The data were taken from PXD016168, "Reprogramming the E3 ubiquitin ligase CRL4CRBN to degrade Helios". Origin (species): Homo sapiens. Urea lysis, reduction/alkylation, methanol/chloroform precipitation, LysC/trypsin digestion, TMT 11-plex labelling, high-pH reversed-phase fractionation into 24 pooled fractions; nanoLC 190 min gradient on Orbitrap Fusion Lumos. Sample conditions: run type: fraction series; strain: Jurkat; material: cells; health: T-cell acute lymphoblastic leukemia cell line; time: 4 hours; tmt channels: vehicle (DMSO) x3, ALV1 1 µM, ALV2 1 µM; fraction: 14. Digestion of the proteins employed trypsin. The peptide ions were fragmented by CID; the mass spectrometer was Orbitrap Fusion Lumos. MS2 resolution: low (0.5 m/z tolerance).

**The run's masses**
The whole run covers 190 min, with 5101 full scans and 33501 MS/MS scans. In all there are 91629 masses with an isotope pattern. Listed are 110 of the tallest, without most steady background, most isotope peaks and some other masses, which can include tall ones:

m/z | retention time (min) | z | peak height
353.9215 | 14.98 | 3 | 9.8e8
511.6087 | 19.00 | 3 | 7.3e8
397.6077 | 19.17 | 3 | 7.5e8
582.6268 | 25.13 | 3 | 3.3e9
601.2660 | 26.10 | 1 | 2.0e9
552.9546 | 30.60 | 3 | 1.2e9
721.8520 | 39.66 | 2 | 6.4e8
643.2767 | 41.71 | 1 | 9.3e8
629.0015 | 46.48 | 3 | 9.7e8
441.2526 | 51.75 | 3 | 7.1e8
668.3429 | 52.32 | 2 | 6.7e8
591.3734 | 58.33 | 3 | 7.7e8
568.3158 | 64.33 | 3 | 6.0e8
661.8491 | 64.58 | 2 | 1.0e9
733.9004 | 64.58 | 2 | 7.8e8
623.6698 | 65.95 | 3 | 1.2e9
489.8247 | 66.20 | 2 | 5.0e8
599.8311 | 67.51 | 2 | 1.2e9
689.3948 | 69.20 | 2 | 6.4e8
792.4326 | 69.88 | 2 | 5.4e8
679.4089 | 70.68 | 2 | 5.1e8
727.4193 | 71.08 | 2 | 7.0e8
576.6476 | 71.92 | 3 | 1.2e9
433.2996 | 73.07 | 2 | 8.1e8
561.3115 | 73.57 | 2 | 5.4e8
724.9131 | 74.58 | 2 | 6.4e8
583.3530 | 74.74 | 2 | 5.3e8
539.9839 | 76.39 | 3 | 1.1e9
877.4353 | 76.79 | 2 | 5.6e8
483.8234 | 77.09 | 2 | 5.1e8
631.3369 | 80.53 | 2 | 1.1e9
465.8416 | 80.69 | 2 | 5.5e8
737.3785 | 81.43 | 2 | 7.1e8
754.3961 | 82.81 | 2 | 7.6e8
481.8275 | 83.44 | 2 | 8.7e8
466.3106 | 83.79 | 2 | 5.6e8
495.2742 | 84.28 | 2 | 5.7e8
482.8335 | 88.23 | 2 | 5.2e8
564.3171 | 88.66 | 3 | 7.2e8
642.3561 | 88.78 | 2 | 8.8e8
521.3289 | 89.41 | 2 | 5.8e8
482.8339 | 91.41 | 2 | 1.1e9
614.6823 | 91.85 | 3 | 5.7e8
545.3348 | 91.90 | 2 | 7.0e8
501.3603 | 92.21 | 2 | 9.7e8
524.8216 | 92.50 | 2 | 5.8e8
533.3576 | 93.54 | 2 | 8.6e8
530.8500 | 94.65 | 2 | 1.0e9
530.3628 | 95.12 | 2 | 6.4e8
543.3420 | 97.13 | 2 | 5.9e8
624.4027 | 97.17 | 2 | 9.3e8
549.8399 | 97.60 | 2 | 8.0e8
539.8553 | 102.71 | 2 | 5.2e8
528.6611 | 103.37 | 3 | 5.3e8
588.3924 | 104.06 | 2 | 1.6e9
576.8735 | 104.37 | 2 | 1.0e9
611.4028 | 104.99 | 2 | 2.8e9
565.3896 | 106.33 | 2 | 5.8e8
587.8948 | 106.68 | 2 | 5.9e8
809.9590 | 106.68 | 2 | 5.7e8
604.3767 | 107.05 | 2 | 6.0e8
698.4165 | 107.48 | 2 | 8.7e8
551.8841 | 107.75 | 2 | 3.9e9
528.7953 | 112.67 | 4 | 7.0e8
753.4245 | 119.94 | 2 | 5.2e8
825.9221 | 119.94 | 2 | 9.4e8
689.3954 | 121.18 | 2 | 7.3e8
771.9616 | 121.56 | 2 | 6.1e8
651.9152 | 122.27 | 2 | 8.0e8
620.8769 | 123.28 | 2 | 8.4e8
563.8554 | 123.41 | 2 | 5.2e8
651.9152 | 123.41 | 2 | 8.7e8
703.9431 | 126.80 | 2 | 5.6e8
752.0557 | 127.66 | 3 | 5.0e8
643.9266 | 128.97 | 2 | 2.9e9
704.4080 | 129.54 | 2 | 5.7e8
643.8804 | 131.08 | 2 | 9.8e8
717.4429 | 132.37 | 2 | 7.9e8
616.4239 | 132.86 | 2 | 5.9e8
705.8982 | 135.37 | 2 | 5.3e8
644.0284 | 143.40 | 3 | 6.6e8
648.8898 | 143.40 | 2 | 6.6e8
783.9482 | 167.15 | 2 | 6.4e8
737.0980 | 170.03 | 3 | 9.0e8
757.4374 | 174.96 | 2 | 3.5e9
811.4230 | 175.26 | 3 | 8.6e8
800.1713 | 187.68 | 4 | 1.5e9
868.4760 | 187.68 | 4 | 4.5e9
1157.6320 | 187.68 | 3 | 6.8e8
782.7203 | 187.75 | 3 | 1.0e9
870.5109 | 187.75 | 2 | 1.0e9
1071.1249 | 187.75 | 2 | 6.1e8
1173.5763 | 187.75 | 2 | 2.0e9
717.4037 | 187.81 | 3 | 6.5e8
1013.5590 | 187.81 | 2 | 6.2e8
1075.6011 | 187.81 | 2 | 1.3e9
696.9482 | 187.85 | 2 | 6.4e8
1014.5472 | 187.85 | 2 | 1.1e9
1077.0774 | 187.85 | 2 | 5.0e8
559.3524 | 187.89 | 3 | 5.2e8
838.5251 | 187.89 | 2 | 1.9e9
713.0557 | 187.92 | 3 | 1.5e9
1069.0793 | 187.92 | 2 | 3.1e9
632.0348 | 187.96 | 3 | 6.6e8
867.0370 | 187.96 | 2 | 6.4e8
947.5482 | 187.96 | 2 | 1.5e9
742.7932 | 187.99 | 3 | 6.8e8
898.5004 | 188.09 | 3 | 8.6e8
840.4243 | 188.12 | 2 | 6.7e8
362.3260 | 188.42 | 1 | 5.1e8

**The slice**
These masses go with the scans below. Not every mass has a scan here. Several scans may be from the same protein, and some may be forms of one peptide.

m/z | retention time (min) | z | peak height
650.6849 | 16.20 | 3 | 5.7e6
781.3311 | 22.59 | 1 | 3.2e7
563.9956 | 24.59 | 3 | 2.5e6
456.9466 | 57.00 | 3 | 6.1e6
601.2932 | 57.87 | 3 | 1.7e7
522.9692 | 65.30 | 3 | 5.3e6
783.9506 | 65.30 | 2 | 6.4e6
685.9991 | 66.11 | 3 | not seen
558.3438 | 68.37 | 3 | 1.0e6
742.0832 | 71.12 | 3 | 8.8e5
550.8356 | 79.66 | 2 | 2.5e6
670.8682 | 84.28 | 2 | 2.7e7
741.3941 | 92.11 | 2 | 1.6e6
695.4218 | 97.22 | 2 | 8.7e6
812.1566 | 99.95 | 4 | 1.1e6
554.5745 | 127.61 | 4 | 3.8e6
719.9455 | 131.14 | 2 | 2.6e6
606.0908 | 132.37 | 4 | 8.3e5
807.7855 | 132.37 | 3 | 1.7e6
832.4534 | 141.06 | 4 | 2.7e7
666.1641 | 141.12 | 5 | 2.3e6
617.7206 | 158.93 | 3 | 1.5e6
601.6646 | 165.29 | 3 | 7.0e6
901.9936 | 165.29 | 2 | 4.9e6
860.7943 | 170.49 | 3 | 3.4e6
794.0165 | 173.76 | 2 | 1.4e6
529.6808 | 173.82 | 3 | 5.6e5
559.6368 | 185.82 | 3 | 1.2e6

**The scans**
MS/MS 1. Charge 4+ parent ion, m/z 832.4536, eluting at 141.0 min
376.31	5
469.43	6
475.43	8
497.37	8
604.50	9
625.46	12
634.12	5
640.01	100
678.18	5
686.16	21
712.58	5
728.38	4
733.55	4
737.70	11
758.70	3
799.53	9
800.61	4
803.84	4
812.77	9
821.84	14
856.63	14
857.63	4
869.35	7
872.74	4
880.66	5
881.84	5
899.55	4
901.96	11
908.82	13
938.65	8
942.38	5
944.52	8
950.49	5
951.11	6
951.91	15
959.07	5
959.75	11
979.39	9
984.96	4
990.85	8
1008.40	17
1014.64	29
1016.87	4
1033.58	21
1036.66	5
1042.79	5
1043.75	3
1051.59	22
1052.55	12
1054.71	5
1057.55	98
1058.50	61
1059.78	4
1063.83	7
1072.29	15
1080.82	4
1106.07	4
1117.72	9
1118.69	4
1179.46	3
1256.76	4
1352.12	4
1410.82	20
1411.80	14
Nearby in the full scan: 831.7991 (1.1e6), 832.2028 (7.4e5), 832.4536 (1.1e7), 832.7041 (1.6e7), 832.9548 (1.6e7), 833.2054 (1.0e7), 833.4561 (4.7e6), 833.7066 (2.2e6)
Call: [+229.1629]-GPIQSSGPTIQDYLNRPRPTWEEVK[+229.1629]
Confidence: high
Other contenders: none found
From: Protein FAM133B (FAM133B, Q5BKY9)
Peaks accounted for:
376.31: y1
469.43: a3
475.43: y2
497.37: b3
604.50: y3
625.46: b4
640.01: y13+++
686.16: y9++
712.58: b5
733.55: y4
737.70: b18+++
799.53: b6
800.61: b6 isotope
856.63: b7
857.63: b7 isotope
908.82: b22+++
951.91: b23+++
959.07: y13++
979.39: b16++
1014.64: y24+++
1016.87: y14++
1036.66: b9-H2O
1054.71: b9
1080.82: y15++
1117.72: y7
1118.69: y7 isotope
1256.76: y8-NH3
1410.82: b12
1411.80: b12 isotope

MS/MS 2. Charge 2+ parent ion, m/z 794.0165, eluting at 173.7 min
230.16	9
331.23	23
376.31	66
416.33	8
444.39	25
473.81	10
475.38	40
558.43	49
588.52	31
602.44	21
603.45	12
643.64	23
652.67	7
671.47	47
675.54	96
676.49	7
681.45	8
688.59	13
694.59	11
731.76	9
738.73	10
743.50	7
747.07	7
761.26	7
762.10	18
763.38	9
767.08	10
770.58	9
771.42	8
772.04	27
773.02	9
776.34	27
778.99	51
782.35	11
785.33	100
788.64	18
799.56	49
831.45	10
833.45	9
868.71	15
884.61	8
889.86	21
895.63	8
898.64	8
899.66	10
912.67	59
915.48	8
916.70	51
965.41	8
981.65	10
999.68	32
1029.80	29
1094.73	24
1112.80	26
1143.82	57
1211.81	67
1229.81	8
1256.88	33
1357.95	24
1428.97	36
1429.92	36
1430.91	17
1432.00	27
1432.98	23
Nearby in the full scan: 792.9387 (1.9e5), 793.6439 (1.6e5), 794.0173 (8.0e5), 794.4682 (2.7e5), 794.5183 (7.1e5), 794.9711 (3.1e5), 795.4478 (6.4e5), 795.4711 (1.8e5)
Call: [+229.1629]-TINLQISLVK[+229.1629]
Confidence: high
Other contenders: none found
From: Unhealthy ribosome biogenesis protein 2 homolog (URB2, Q14146)
Peaks accounted for:
331.23: b1
376.31: y1
416.33: a2
444.39: b2
475.38: y2
558.43: b3
588.52: y3
671.47: b4
675.54: y4
676.49: y4 isotope
770.58: y5-H2O
785.33: precursor-H2O++
788.64: y5
799.56: b5
884.61: a6
895.63: b6-NH3
898.64: y6-H2O
899.66: y6-NH3
912.67: b6
916.70: y6
981.65: b7-H2O
999.68: b7
1029.80: y7
1094.73: b8-H2O
1112.80: b8
1143.82: y8
1211.81: b9
1256.88: y9

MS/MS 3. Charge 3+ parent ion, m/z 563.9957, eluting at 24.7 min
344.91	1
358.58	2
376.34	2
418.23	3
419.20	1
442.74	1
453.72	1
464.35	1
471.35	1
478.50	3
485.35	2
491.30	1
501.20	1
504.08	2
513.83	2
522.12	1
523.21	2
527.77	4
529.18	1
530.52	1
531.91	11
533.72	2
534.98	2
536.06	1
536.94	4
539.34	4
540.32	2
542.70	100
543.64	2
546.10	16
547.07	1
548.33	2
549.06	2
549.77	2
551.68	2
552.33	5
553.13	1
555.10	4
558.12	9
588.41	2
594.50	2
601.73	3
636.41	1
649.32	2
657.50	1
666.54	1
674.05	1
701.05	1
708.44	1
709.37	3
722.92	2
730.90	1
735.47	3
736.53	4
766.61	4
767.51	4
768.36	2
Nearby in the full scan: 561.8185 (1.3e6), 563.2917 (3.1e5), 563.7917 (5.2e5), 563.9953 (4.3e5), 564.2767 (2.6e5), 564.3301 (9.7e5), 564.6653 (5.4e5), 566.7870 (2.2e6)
Call: [+229.1629]-EK[+229.1629]PAAVATAM[+15.9949]AR
Confidence: fairly high
Other contenders: none found
From: Fanconi anemia group I protein (FANCI, Q9NVI1)
Peaks accounted for:
558.12: precursor-H2O+++
735.47: y7

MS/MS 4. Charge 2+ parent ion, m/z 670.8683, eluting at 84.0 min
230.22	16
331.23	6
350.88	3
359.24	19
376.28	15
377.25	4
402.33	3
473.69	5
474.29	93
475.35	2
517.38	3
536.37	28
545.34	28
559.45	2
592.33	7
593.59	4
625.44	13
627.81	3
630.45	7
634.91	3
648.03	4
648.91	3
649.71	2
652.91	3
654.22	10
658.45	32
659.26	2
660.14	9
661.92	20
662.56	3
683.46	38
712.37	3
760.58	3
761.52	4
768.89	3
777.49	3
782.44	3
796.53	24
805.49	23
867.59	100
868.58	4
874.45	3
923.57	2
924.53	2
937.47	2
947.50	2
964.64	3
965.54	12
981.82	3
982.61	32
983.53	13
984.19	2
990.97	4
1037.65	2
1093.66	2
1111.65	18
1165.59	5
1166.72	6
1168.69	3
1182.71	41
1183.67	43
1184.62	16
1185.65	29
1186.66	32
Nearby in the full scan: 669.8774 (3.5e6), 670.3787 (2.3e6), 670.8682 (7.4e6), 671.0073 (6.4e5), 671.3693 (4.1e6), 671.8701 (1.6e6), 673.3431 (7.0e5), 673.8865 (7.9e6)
Call: [+229.1629]-EDALFC[+57.0215]K[+229.1629]
Confidence: high
Other contenders: none found
From: Fanconi anemia group I protein (FANCI, Q9NVI1)
Peaks accounted for:
331.23: a1
359.24: b1
376.28: y1
377.25: y1 isotope
474.29: b2
475.35: b2 isotope
517.38: a3
536.37: y2
545.34: b3
630.45: a4
658.45: b4
659.26: b4 isotope
661.92: precursor-H2O++
683.46: y3
777.49: a5
796.53: y4
805.49: b5
867.59: y5
868.58: y5 isotope
947.50: b6-H2O
964.64: y6-H2O
965.54: b6
982.61: y6
983.53: y6 isotope

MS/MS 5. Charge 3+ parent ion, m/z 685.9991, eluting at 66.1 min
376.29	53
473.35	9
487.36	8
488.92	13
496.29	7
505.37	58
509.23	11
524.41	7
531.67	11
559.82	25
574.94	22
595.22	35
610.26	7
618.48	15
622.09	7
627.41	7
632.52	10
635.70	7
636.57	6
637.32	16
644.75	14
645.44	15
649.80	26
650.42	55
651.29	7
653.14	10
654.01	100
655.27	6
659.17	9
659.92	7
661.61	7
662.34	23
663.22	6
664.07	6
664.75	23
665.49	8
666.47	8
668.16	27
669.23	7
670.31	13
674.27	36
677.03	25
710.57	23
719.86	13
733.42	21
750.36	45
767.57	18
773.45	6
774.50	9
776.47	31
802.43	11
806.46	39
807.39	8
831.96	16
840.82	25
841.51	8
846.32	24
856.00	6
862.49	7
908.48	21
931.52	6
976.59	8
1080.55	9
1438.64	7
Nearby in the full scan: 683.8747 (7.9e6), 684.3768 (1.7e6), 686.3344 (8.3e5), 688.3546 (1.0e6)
Call: C[+57.0215]GGAYQIGTTANEDLEK[+229.1629]
Confidence: high
Other contenders: none found
From: NBAS subunit of NRZ tethering complex (NBAS, A2RRP1)
Peaks accounted for:
376.29: y1
487.36: y2-H2O
488.92: y6++
496.29: b10-H2O++
505.37: y2
509.23: b5
524.41: y7++
574.94: y8++
618.48: y3
637.32: b6
654.01: y10++
662.34: b13++
710.57: y11++
719.86: b14++
733.42: y4
750.36: b7
767.57: b15-H2O++
774.50: y12++
776.47: b15++
807.39: b8
831.96: b16-H2O++
840.82: b16++
856.00: y13++
862.49: y5
908.48: b9
976.59: y6
1080.55: b11
1438.64: b14

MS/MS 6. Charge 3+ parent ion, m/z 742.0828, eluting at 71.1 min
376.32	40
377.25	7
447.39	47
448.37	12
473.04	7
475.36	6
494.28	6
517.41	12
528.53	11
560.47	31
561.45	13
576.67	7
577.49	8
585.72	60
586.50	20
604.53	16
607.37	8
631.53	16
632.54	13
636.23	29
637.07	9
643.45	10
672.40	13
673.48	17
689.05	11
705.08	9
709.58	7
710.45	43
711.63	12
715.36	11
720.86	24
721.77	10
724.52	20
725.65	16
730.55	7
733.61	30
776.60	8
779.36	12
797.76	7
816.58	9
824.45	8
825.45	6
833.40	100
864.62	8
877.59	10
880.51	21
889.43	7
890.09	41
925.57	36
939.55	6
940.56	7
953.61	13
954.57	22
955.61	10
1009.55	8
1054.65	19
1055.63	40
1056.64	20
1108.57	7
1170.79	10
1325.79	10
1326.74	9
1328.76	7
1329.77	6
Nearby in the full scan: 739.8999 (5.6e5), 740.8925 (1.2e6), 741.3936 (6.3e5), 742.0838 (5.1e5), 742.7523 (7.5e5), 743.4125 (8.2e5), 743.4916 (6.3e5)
Call: [+229.1629]-EQGQAPITPQQ[+0.9840]GQALAK[+229.1629]
Confidence: low
Other contenders: [+229.1629]-EQGQAPITPQ[+0.9840]QGQALAK[+229.1629] - very low; [+229.1629]-EQGQ[+0.9840]APITPQQGQALAK[+229.1629] - very low; [+229.1629]-EQ[+0.9840]GQAPITPQQGQALAK[+229.1629] - very low
From: Rho-related GTP-binding protein RhoG (RHOG, P84095)
Peaks accounted for, taking the likeliest candidate:
376.32: y1
377.25: y1 isotope
447.39: y2
448.37: y2 isotope
560.47: y3
561.45: y3 isotope
585.72: y9++
631.53: y4
672.40: b4
705.08: b11++
724.52: b12-H2O++
733.61: b12++
797.76: b13++
816.58: y6
833.40: b14++
880.51: b15-H2O++
889.43: b15++
953.61: b7
1054.65: b8
1170.79: y9

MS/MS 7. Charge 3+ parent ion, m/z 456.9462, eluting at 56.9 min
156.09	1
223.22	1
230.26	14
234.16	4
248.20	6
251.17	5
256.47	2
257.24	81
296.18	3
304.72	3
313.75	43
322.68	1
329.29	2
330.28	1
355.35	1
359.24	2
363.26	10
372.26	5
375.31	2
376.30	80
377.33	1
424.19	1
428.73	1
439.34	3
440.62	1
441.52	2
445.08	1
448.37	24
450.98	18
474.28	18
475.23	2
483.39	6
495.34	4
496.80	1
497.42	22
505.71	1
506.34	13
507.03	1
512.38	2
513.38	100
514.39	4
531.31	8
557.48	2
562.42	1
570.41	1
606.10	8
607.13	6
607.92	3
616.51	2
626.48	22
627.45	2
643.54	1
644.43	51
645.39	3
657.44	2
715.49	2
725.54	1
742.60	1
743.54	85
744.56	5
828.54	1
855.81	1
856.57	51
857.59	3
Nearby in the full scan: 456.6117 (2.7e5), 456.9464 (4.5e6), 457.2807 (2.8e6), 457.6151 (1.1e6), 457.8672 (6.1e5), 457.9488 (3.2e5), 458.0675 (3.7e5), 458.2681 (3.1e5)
Call: [+229.1629]-EDGLVLHK[+229.1629]
Confidence: high
Other contenders: none found
From: tRNA dimethylallyltransferase (TRIT1, Q9H3H1)
Peaks accounted for:
257.24: y2++
313.75: b4-H2O++ or y3++
359.24: b1
363.26: y4++ or b5-H2O++
372.26: b5++
376.30: y1
377.33: y1 isotope
448.37: y6++
450.98: precursor-H2O+++
474.28: b2
475.23: b2 isotope
495.34: y2-H2O
497.42: b7++
513.38: y2
514.39: y2 isotope
531.31: b3
626.48: y3
627.45: y3 isotope
644.43: b4
645.39: b4 isotope
743.54: b5
744.56: b5 isotope
856.57: b6
857.59: b6 isotope

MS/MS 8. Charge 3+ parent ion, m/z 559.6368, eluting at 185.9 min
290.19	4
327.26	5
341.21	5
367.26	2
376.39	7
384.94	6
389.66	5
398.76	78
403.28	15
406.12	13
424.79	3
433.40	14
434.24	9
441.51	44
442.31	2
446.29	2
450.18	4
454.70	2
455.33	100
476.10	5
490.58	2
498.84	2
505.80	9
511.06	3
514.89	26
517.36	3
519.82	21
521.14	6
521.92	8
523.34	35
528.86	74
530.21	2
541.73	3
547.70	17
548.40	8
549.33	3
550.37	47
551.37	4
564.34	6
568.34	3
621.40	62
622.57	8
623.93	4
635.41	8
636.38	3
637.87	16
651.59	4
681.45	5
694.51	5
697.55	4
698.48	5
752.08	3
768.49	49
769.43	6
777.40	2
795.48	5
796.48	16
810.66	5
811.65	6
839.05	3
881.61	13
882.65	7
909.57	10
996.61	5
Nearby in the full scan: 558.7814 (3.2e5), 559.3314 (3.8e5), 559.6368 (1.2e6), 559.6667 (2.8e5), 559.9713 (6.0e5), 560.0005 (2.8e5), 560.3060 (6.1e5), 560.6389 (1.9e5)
Call: [+229.1629]-HGSGLDLFAFIDR
Confidence: high
Other contenders: none found
From: PAS domain-containing serine/threonine-protein kinase (PASK, Q96RG2)
Peaks accounted for:
290.19: y2
341.21: b5++
367.26: b1
384.94: y6++
398.76: b6++
403.28: y3
441.51: y7++
455.33: b7++
519.82: b8-H2O++
528.86: b8++
550.37: y4
551.37: y4 isotope
564.34: b9++
568.34: b4
621.40: y5
622.57: y5 isotope
637.87: b10++
681.45: b5
694.51: b11++
752.08: b12++
768.49: y6
769.43: y6 isotope
796.48: b6
881.61: y7
882.65: y7 isotope
909.57: b7
996.61: y8

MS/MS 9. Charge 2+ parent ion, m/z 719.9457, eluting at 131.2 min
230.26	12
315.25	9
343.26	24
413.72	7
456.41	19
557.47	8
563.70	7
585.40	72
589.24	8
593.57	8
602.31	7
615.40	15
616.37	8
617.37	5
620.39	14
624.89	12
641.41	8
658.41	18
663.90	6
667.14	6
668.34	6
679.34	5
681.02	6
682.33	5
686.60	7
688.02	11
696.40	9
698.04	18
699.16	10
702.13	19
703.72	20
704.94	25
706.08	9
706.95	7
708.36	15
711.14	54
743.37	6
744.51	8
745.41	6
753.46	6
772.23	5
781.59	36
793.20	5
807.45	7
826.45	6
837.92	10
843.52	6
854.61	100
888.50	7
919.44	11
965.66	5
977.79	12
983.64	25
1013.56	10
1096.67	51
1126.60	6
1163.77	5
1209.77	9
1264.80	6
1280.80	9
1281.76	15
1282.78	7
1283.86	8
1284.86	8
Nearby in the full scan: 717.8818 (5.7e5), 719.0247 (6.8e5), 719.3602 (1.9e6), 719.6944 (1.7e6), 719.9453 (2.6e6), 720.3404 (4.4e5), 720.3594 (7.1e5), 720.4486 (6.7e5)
Call: [+229.1629]-LLEPVPVSVTR
Confidence: high
Other contenders: none found
From: Archaemetzincin-2 (AMZ2, Q86W34)
Peaks accounted for:
315.25: a1
343.26: b1
456.41: b2
557.47: a3
585.40: b3
641.41: y6-NH3
658.41: y6
711.14: precursor-H2O++
781.59: b5
854.61: y8
965.66: y9-H2O
977.79: b7
983.64: y9
1096.67: y10
1163.77: b9
1264.80: b10

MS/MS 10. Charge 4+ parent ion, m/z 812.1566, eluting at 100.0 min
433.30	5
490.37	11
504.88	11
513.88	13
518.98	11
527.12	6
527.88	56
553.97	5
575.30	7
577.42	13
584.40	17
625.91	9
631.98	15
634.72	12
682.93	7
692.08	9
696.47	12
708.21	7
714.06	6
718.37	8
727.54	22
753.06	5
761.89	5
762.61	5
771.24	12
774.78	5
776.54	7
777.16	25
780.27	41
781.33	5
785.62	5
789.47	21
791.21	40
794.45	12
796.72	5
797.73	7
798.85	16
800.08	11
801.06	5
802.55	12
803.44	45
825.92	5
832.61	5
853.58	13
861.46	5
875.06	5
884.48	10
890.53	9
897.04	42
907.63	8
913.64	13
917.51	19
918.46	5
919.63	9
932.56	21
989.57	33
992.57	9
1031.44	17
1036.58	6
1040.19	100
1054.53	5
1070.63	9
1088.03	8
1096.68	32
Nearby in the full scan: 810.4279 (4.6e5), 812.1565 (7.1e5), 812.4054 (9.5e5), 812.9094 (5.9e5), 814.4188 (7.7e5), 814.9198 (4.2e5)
Call: [+229.1629]-VYYFN[+0.9840]HITNASQWERPSGNSSSGGK[+229.1629]
Confidence: fairly high
Other contenders: none found
From: Peptidyl-prolyl cis-trans isomerase NIMA-interacting 1 (PIN1, Q13526)
Peaks accounted for:
490.37: y3
527.88: b6++
553.97: y10++
577.42: y4
584.40: b7++
631.98: y11++
692.08: b9++
696.47: y12++
727.54: b10++
771.24: b11++ or y20-H2O+++
789.47: y13++
802.55: b4
853.58: y14++
897.04: y15++
917.51: b5
918.46: b5 isotope
932.56: y16++
989.57: y17++
992.57: b14++ or y9-NH3
1036.58: b6-H2O
1040.19: y18++
1054.53: b6
1070.63: b15++
1096.68: y19++

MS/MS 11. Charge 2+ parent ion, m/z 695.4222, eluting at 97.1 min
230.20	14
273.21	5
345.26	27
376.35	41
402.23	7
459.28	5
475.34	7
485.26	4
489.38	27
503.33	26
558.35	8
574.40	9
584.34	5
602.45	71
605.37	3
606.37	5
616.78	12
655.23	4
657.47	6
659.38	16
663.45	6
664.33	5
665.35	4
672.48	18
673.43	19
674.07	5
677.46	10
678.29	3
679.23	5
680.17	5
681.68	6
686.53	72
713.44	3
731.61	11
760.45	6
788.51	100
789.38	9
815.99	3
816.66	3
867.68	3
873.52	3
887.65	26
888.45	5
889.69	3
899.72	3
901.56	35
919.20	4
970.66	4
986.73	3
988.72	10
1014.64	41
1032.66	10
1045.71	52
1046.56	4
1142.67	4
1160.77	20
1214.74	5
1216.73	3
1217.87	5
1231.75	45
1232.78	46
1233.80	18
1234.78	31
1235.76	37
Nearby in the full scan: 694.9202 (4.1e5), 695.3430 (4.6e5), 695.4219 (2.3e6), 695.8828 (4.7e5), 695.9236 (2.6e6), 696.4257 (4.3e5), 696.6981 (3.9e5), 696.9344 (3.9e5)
Call: [+229.1629]-DGTVGELLK[+229.1629]
Confidence: high
Other contenders: none found
From: DNA replication ATP-dependent helicase/nuclease DNA2 (DNA2, P51530)
Peaks accounted for:
345.26: b1
376.35: y1
402.23: b2
475.34: a3
485.26: b3-H2O
489.38: y2
503.33: b3
574.40: a4
584.34: b4-H2O
602.45: y3 or b4
659.38: b5
686.53: precursor-H2O++
713.44: y4-H2O
731.61: y4
760.45: a6
788.51: y5
789.38: y5 isotope
873.52: a7
887.65: y6
888.45: y6 isotope
901.56: b7
970.66: y7-H2O
986.73: a8
988.72: y7
1014.64: b8
1045.71: y8
1046.56: y8 isotope

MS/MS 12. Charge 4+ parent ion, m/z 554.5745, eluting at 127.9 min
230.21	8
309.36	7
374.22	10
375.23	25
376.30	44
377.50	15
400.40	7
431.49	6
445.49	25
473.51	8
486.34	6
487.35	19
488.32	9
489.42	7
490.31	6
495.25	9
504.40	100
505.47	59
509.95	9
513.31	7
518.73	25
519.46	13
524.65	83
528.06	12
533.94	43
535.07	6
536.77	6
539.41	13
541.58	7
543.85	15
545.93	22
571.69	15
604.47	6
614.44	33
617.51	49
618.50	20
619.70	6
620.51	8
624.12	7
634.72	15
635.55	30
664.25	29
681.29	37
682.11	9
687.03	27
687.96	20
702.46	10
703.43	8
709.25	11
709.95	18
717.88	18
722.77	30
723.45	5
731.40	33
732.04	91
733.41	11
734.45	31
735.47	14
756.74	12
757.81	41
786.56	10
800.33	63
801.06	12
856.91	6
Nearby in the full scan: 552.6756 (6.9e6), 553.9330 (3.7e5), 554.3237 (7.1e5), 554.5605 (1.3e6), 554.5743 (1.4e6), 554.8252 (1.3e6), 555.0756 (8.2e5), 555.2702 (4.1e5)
Call: [+229.1629]-NLFERPLFNTHLQK[+229.1629]
Confidence: high
Other contenders: none found
From: RecQ-like DNA helicase BLM (BLM, P54132)
Peaks accounted for:
309.36: y3++
376.30: y1
445.49: b5++
486.34: y2-H2O
487.35: y2-NH3
495.25: y10+++
504.40: y2
533.94: b11+++
571.69: b12+++
604.47: b3
614.44: b13+++
617.51: y3
618.50: y3 isotope
624.12: b8++
664.25: y9++
681.29: b9++
731.40: b10++
733.41: b4
800.33: b11++

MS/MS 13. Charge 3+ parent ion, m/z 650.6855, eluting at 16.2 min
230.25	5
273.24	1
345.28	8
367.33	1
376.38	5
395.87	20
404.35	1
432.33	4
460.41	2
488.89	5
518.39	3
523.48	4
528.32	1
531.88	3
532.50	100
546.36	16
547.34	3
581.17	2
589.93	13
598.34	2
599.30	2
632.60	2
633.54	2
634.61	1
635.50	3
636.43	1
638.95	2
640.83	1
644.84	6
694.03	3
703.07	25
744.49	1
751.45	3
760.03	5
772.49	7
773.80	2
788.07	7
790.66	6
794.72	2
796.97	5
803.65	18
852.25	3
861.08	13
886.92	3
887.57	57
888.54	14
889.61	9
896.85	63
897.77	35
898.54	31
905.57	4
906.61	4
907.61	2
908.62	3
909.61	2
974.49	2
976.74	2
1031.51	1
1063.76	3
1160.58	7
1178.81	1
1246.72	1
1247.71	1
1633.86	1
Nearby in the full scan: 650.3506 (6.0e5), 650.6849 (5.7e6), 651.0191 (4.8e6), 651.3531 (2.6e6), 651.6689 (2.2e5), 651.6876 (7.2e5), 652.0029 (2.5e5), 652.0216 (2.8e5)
Call: [+229.1629]-DSNPEDSGEGK[+229.1629]K[+229.1629]
Confidence: high
Other contenders: none found
From: Ankyrin repeat and MYND domain-containing protein 2 (ANKMY2, Q8IV38)
Peaks accounted for:
345.28: b1
376.38: y1
395.87: y3++
432.33: b2
460.41: y4++
488.89: y5++
518.39: a3
523.48: y6-H2O++
532.50: y6++
546.36: b3
547.34: b3 isotope
589.93: y7++
644.84: precursor-H2O+++
694.03: y9-H2O++
703.07: y9++
760.03: y10++
772.49: b5
788.07: b11++
790.66: y3
803.65: y11++
887.57: b6
888.54: b6 isotope
974.49: b7
976.74: y5
1031.51: b8
1063.76: y6
1160.58: b9
1178.81: y7

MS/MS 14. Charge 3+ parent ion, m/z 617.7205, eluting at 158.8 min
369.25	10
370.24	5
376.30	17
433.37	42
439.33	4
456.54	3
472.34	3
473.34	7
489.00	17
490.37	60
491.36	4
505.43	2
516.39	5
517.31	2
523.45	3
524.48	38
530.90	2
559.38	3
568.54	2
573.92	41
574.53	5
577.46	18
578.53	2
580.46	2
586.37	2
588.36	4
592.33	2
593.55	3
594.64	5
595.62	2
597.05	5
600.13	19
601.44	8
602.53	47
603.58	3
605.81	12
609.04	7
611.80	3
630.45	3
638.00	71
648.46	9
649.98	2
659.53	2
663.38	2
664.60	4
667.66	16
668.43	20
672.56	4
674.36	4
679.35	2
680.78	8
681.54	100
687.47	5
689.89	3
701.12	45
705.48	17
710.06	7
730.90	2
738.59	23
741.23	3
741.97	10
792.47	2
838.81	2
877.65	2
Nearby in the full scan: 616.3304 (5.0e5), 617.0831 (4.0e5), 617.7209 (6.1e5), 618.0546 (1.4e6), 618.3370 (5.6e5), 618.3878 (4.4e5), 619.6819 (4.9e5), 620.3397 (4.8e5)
Call: [+229.1629]-LLPPGAVVAVGASGGK[+229.1629]
Confidence: high
Other contenders: none found
From: Cytoplasmic tRNA 2-thiolation protein 1 (CTU1, Q7Z7A3)
Peaks accounted for:
376.30: y1
433.37: y2
489.00: b8++
490.37: y3
491.36: y3 isotope
524.48: b9++
559.38: y4-H2O
573.92: b10++
577.46: y4
578.53: y4 isotope
601.44: y12++
602.53: b11++
630.45: y5-H2O
638.00: b12++
648.46: y5
649.98: y13++
681.54: b13++
687.47: y6-H2O
701.12: b14-H2O++
705.48: y6
738.59: b15++
877.65: b7

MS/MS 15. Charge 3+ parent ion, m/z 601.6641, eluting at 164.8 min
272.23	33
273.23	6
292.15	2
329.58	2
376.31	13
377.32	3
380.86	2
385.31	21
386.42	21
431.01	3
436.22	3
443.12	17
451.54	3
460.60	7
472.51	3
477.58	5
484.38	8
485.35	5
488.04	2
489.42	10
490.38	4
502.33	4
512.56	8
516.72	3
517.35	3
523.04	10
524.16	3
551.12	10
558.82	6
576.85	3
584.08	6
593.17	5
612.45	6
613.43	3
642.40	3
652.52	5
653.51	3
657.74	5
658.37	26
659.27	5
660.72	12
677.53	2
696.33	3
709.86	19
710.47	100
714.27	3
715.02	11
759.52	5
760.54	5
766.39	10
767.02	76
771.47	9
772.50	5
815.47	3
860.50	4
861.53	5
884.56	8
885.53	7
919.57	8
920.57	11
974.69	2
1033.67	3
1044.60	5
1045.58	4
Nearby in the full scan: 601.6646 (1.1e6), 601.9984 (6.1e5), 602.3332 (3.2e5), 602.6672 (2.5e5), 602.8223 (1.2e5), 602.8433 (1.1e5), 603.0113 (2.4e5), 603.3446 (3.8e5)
Call: [+229.1629]-EGNQLLC[+57.0215]FQVLPR
Confidence: high
Other contenders: none found
From: Unhealthy ribosome biogenesis protein 2 homolog (URB2, Q14146)
Peaks accounted for:
272.23: y2
385.31: y3
443.12: b6++
484.38: y4
502.33: a3
523.04: b7++
612.45: y5
658.37: b4
659.27: b4 isotope
660.72: b9++
709.86: b10++
759.52: y6
766.39: b11++
771.47: b5
772.50: b5 isotope
884.56: b6
919.57: y7
1044.60: b7
1045.58: b7 isotope

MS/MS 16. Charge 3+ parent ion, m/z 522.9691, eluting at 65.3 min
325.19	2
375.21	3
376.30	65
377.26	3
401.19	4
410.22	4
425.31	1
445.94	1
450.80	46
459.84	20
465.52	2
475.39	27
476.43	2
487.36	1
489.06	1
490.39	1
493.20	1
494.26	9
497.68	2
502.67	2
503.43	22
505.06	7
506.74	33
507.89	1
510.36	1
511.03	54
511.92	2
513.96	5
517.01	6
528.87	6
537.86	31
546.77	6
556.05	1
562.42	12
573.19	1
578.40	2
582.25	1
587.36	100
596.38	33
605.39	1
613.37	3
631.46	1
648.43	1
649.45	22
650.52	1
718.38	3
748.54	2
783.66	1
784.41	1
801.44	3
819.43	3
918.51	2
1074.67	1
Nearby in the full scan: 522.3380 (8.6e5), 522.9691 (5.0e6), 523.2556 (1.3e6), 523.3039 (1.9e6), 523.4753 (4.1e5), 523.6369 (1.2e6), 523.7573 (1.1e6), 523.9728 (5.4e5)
Call: [+229.1629]-C[+57.0215]SGALTVSSVK[+229.1629]
Confidence: high
Other contenders: none found
From: NBAS subunit of NRZ tethering complex (NBAS, A2RRP1)
Peaks accounted for:
325.19: y4++
376.30: y1
377.26: y1 isotope
401.19: b6-H2O++
410.22: b6++
450.80: b7-H2O++
459.84: b7++
475.39: y2
476.43: y2 isotope
494.26: b8-H2O++
503.43: b8++
517.01: precursor-H2O+++
537.86: b9-H2O++
546.77: b9++
562.42: y3
587.36: b4-H2O or b10-H2O++
596.38: b10++
649.45: y4
650.52: y4 isotope
718.38: b5
748.54: y5
801.44: b6-H2O
819.43: b6
918.51: b7

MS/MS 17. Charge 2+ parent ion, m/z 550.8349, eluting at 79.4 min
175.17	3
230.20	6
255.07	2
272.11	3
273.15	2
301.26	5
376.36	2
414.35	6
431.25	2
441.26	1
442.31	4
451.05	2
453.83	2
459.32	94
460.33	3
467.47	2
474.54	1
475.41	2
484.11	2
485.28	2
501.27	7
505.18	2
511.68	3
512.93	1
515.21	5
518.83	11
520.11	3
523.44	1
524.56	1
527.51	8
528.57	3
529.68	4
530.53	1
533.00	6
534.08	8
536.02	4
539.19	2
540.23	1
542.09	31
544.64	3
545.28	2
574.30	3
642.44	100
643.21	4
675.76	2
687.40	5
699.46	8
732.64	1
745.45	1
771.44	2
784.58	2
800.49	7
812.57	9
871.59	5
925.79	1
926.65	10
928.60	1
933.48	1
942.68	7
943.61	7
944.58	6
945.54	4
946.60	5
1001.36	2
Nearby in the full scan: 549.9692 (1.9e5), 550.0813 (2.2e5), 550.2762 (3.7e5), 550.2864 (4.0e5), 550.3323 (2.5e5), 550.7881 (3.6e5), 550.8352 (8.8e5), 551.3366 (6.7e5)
Call: [+229.1629]-ALLDGLNR
Confidence: high
Other contenders: none found
From: Cytoplasmic tRNA 2-thiolation protein 1 (CTU1, Q7Z7A3)
Peaks accounted for:
175.17: y1
230.20: y4++
272.11: y2-NH3
301.26: b1
414.35: b2
442.31: y4-NH3
459.32: y4
460.33: y4 isotope
527.51: b3
528.57: b3 isotope
542.09: precursor-H2O++
574.30: y5
642.44: b4
687.40: y6
699.46: b5
800.49: y7
812.57: b6
926.65: b7

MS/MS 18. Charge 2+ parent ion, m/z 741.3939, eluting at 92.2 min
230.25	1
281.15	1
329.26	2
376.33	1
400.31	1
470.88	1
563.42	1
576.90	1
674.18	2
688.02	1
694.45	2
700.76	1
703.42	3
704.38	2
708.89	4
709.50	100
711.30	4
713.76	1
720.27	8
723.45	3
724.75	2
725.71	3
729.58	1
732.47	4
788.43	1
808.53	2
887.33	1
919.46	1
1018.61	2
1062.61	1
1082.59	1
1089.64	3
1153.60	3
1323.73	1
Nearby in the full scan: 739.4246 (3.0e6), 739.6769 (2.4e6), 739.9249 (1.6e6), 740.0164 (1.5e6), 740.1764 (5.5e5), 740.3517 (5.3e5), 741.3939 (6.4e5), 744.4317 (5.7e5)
Call: [+229.1629]-VAYMNPIAM[+15.9949]AR
Confidence: fairly high
Other contenders: none found
From: Protein FAM133B (FAM133B, Q5BKY9) (or a close relative)
Peaks accounted for:
563.42: b3
694.45: b4
732.47: precursor-H2O++
808.53: b5
1018.61: b7
1089.64: b8
1153.60: y10

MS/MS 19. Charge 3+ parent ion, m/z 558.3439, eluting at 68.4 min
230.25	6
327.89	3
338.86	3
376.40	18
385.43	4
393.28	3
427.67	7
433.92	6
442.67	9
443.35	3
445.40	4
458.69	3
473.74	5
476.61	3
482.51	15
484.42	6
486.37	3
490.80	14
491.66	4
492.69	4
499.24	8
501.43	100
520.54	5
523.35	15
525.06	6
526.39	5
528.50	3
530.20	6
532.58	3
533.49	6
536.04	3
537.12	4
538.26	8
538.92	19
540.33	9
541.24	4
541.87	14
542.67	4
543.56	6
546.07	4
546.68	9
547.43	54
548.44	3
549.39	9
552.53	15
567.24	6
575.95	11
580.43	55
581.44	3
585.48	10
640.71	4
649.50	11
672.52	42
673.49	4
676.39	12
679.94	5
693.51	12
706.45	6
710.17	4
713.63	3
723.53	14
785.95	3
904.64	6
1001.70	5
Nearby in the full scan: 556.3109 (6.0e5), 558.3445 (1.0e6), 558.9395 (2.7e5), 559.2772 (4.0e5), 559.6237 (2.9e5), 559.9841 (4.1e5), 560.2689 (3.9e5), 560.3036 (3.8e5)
Call: LNSK[+229.1629]PPNIGFK[+229.1629]
Confidence: high
Other contenders: none found
From: Developmentally-regulated GTP-binding protein 1 (DRG1, Q9Y295)
Peaks accounted for:
376.40: y1
385.43: b5++
433.92: b6++
490.80: b7++
501.43: y7++
523.35: y2
547.43: b8++
552.53: precursor-H2O+++
575.95: b9++
580.43: y3
581.44: y3 isotope
649.50: b10++
672.52: b4
673.49: b4 isotope
676.39: y4-NH3
679.94: y8++
693.51: y4
723.53: y9++
904.64: y6
1001.70: y7

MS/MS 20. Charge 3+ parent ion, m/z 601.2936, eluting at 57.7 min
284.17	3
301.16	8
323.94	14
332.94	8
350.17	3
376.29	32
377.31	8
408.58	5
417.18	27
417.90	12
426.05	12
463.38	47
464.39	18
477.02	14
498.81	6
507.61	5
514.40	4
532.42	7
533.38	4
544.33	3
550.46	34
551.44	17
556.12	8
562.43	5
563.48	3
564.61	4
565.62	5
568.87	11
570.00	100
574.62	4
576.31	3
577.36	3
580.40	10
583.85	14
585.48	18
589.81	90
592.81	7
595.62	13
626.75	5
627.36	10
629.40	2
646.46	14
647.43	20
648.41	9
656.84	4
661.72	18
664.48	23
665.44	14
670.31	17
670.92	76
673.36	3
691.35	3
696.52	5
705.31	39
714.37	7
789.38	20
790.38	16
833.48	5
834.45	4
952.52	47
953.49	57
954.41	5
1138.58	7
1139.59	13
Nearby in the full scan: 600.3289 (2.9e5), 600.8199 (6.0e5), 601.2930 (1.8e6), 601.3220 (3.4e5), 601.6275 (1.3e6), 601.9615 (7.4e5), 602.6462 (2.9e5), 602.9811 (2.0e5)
Call: [+229.1629]-GDEEEYWNSSK[+229.1629]
Confidence: high
Other contenders: none found
From: Spermatogenesis-defective protein 39 homolog (VIPAS39, Q9H9C1)
Peaks accounted for:
332.94: y4++
376.29: y1
377.31: y1 isotope
426.05: y5++
463.38: y2
464.39: y2 isotope
477.02: b6++
507.61: y6++
532.42: y3-H2O
550.46: y3
551.44: y3 isotope
570.00: b7++
595.62: precursor-H2O+++
626.75: b8++
646.46: y4-H2O
647.43: y4-NH3
648.41: y4-NH3 isotope
664.48: y4
670.31: b9++
789.38: b5
833.48: y5-NH3
952.52: b6
1138.58: b7

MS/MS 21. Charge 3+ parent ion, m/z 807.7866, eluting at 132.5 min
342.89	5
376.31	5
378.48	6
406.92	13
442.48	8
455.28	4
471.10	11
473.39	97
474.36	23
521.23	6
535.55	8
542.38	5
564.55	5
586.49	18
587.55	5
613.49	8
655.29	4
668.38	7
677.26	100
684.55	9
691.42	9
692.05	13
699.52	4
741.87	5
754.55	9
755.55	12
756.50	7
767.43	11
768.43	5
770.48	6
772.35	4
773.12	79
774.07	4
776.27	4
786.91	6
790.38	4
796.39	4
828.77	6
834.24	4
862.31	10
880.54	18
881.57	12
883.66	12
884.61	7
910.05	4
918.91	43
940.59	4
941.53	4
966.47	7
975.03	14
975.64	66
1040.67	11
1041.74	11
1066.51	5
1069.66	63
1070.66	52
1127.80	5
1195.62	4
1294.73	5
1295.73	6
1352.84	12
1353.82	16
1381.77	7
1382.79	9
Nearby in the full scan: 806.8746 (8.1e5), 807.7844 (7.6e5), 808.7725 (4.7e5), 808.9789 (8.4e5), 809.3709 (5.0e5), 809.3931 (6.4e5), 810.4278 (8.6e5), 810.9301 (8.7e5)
Call: [+229.1629]-AAAVAAAGAGEPQSPDELLPK[+229.1629]
Confidence: high
Other contenders: none found
From: Mitochondrial import receptor subunit TOM22 homolog (TOMM22, Q9NS69)
Peaks accounted for:
376.31: y1
406.92: b8++
471.10: b10++
473.39: y2
474.36: y2 isotope
535.55: b11++
542.38: b4
564.55: y8++
586.49: y3
587.55: y3 isotope
613.49: b5
677.26: y10++
684.55: b6
691.42: b14++
699.52: y4
755.55: b7
756.50: b7 isotope
834.24: y14++
862.31: b17++
883.66: b9
884.61: b9 isotope
918.91: b18++
975.03: b19++
1040.67: y7
1069.66: b11
1070.66: b11 isotope
1127.80: y8
1294.73: b13
1352.84: y10
1353.82: a14
1381.77: b14

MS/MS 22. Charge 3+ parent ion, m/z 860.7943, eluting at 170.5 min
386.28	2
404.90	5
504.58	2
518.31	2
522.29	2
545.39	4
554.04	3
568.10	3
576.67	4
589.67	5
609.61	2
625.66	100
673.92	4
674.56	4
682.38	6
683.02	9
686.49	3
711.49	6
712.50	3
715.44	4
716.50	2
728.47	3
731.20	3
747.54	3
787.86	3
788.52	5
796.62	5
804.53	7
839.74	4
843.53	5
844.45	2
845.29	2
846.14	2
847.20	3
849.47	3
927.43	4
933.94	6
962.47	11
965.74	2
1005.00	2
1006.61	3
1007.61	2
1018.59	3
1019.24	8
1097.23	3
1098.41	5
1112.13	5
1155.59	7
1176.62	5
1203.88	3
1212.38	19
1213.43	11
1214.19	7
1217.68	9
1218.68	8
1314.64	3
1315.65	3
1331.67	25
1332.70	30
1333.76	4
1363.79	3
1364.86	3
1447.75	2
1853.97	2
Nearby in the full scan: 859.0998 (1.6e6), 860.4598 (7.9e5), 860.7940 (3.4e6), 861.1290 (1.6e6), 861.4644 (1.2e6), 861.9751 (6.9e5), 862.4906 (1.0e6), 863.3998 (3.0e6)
Call: [+229.1629]-GVWRPPLVDNPNYQGIWSPR
Confidence: high
Other contenders: none found
From: Calmegin (CLGN, O14967)
Peaks accounted for:
386.28: b2
545.39: y4
568.10: b8++
609.61: y10++
625.66: b9++
682.38: b10++
711.49: b4-NH3
712.50: b4-NH3 isotope
715.44: y6
716.50: y6 isotope
728.47: b4
731.20: b11++
843.53: y7
844.45: y7 isotope
962.47: b15++
1005.00: y17++
1006.61: y8
1098.41: y18++
1203.88: b19++
1217.68: y10
1218.68: y10 isotope
1331.67: y11
1363.79: b10
1364.86: b10 isotope

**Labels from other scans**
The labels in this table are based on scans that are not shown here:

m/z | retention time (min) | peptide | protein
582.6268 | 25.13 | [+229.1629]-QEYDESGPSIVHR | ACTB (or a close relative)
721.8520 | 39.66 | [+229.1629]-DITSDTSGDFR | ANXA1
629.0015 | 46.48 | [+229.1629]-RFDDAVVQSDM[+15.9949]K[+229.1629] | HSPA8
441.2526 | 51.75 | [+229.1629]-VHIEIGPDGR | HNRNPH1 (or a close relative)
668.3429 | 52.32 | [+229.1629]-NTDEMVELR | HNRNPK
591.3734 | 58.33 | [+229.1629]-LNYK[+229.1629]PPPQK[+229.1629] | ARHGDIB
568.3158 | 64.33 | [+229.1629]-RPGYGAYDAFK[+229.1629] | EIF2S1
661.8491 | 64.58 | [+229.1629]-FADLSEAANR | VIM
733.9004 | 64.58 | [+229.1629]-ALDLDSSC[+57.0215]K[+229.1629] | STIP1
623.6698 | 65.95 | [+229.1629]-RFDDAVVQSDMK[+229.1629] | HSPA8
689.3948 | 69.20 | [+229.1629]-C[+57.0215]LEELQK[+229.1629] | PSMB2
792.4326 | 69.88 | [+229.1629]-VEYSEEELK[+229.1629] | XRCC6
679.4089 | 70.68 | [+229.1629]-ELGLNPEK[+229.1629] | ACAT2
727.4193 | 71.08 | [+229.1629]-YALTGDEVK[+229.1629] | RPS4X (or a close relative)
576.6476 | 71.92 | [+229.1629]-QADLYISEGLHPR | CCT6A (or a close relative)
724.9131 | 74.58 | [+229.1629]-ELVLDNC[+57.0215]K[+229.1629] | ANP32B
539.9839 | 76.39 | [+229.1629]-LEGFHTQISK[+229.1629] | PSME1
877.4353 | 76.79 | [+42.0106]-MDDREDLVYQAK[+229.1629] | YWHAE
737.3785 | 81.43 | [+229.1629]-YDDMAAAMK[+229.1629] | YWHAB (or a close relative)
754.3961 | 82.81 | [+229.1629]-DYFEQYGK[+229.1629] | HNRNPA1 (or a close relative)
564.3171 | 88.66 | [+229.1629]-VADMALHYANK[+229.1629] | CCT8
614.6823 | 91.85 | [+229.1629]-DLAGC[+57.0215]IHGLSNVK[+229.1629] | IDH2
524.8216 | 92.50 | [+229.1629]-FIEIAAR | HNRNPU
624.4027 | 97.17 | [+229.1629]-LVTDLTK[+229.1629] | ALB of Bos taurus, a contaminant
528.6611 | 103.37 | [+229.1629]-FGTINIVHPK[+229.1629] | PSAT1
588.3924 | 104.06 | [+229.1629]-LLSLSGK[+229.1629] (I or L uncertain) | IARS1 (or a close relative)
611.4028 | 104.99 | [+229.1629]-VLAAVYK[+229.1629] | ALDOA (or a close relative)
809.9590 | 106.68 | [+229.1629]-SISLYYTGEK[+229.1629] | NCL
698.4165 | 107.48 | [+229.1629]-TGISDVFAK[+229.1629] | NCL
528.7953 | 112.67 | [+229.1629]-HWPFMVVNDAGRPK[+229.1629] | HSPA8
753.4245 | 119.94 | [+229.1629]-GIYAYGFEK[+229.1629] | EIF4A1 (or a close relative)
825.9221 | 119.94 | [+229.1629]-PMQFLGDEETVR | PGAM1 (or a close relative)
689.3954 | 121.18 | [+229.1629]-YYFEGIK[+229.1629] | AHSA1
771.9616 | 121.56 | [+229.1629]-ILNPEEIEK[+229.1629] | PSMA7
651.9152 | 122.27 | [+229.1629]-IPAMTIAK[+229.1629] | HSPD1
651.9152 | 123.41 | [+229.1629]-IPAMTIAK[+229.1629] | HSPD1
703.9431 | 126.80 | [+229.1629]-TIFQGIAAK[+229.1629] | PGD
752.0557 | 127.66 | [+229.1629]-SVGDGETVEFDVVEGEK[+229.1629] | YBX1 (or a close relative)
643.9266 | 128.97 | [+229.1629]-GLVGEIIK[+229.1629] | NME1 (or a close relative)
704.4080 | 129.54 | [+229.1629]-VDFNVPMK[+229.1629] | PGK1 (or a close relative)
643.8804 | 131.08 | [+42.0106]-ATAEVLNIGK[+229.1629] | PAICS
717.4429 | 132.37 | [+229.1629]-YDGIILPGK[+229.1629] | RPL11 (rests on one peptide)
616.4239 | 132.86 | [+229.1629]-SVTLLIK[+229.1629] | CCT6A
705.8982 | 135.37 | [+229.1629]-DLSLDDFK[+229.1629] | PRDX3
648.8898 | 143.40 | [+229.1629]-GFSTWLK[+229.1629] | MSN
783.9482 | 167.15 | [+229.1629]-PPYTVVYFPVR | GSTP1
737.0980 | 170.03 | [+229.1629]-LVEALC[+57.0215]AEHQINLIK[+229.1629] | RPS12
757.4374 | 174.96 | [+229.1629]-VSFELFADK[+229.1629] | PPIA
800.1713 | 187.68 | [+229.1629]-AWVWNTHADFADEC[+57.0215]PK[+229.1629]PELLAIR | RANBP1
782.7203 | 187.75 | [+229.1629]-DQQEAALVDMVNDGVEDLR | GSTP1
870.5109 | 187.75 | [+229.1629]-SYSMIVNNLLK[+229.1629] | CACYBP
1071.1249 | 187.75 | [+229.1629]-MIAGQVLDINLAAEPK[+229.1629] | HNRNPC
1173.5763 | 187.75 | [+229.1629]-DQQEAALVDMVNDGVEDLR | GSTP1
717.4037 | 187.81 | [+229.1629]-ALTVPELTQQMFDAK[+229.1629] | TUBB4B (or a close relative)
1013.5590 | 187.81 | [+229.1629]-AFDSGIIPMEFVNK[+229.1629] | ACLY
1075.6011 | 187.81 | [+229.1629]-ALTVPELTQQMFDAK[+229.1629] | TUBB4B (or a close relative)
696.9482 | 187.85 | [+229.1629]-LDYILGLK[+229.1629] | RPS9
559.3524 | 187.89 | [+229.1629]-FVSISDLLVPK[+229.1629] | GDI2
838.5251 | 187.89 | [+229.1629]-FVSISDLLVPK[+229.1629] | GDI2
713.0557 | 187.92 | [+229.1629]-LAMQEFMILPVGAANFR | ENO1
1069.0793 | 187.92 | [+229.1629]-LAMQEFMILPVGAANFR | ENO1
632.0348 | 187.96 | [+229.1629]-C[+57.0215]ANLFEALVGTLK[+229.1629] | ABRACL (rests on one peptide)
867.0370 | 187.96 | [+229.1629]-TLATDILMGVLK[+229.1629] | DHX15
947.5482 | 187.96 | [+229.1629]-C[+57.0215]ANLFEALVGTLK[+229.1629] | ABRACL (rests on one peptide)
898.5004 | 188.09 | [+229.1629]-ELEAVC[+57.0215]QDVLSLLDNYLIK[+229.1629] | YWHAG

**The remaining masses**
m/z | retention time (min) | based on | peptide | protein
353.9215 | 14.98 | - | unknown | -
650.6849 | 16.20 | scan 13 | [+229.1629]-DSNPEDSGEGK[+229.1629]K[+229.1629] | ANKMY2
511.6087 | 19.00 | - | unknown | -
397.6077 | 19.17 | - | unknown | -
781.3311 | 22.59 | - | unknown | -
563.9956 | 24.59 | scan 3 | [+229.1629]-EK[+229.1629]PAAVATAM[+15.9949]AR | FANCI
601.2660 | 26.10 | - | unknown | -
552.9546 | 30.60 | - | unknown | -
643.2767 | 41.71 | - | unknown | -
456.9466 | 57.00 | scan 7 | [+229.1629]-EDGLVLHK[+229.1629] | TRIT1
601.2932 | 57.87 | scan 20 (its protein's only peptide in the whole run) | [+229.1629]-GDEEEYWNSSK[+229.1629] | VIPAS39 (rests on one peptide)
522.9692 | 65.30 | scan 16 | [+229.1629]-C[+57.0215]SGALTVSSVK[+229.1629] | NBAS
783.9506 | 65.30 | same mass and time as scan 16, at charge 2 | [+229.1629]-C[+57.0215]SGALTVSSVK[+229.1629] | NBAS
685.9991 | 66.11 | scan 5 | C[+57.0215]GGAYQIGTTANEDLEK[+229.1629] | NBAS
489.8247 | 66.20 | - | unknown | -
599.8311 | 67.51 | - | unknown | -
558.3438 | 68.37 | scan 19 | LNSK[+229.1629]PPNIGFK[+229.1629] | DRG1
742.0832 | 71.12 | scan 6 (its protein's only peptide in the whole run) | [+229.1629]-EQGQAPITPQQ[+0.9840]GQALAK[+229.1629] (site uncertain) | RHOG (rests on one peptide)
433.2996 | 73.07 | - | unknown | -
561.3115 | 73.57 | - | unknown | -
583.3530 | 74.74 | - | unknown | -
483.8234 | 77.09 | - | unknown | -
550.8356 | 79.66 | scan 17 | [+229.1629]-ALLDGLNR | CTU1
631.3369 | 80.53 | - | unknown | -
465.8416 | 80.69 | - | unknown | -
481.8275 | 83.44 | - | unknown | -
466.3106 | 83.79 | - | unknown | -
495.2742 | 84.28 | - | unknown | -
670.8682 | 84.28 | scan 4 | [+229.1629]-EDALFC[+57.0215]K[+229.1629] | FANCI
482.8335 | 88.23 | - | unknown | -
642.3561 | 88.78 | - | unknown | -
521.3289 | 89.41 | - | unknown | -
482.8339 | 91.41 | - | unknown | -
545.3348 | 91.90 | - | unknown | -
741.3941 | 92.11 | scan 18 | [+229.1629]-VAYMNPIAM[+15.9949]AR | FAM133B (or a close relative)
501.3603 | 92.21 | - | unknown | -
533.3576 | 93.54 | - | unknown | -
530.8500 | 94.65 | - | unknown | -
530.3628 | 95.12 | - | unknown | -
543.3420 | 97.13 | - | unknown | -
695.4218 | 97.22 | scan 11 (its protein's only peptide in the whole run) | [+229.1629]-DGTVGELLK[+229.1629] | DNA2 (rests on one peptide)
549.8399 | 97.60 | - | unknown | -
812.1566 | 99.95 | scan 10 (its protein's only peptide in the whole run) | [+229.1629]-VYYFN[+0.9840]HITNASQWERPSGNSSSGGK[+229.1629] | PIN1 (rests on one peptide)
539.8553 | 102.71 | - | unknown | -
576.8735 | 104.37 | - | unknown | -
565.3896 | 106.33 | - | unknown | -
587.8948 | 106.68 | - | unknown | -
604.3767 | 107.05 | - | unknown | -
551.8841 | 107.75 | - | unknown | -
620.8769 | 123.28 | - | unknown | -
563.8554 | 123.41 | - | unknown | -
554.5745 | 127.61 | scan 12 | [+229.1629]-NLFERPLFNTHLQK[+229.1629] | BLM
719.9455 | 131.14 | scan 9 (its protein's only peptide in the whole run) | [+229.1629]-LLEPVPVSVTR | AMZ2 (rests on one peptide)
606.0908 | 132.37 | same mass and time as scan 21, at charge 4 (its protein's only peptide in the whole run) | [+229.1629]-AAAVAAAGAGEPQSPDELLPK[+229.1629] | TOMM22 (rests on one peptide)
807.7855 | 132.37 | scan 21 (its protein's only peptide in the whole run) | [+229.1629]-AAAVAAAGAGEPQSPDELLPK[+229.1629] | TOMM22 (rests on one peptide)
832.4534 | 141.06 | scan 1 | [+229.1629]-GPIQSSGPTIQDYLNRPRPTWEEVK[+229.1629] | FAM133B
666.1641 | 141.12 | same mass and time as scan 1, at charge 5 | [+229.1629]-GPIQSSGPTIQDYLNRPRPTWEEVK[+229.1629] | FAM133B
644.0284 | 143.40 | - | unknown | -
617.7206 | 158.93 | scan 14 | [+229.1629]-LLPPGAVVAVGASGGK[+229.1629] | CTU1
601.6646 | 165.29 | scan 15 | [+229.1629]-EGNQLLC[+57.0215]FQVLPR | URB2
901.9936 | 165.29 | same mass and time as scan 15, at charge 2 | [+229.1629]-EGNQLLC[+57.0215]FQVLPR | URB2
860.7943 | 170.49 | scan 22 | [+229.1629]-GVWRPPLVDNPNYQGIWSPR | CLGN
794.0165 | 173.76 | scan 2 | [+229.1629]-TINLQISLVK[+229.1629] | URB2
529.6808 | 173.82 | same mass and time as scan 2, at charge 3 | [+229.1629]-TINLQISLVK[+229.1629] | URB2
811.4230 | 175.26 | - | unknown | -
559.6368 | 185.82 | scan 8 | [+229.1629]-HGSGLDLFAFIDR | PASK
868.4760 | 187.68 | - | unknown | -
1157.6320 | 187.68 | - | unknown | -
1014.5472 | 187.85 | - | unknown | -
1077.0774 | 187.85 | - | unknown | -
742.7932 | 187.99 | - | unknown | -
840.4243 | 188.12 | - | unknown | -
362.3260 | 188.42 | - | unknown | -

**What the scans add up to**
- Scans 1 and 18: 2 peptides of Protein FAM133B (FAM133B, Q5BKY9). These scans cover residues 8-18 and 21-45 of its 247 residues. 1 of the peptides could also come from a close relative.
- Scans 2 and 15: 2 peptides of Unhealthy ribosome biogenesis protein 2 homolog (URB2, Q14146). These scans cover residues 92-101 and 318-330 of its 1524 residues.
- Scans 3 and 4: 2 peptides of Fanconi anemia group I protein (FANCI, Q9NVI1). These scans cover residues 1020-1026 and 1231-1242 of its 1328 residues.
- Scans 5 and 16: 2 peptides of NBAS subunit of NRZ tethering complex (NBAS, A2RRP1). These scans cover residues 406-416 and 1453-1469 of its 2371 residues.
- Scans 14 and 17: 2 peptides of Cytoplasmic tRNA 2-thiolation protein 1 (CTU1, Q7Z7A3). These scans cover residues 47-62 and 303-310 of its 348 residues.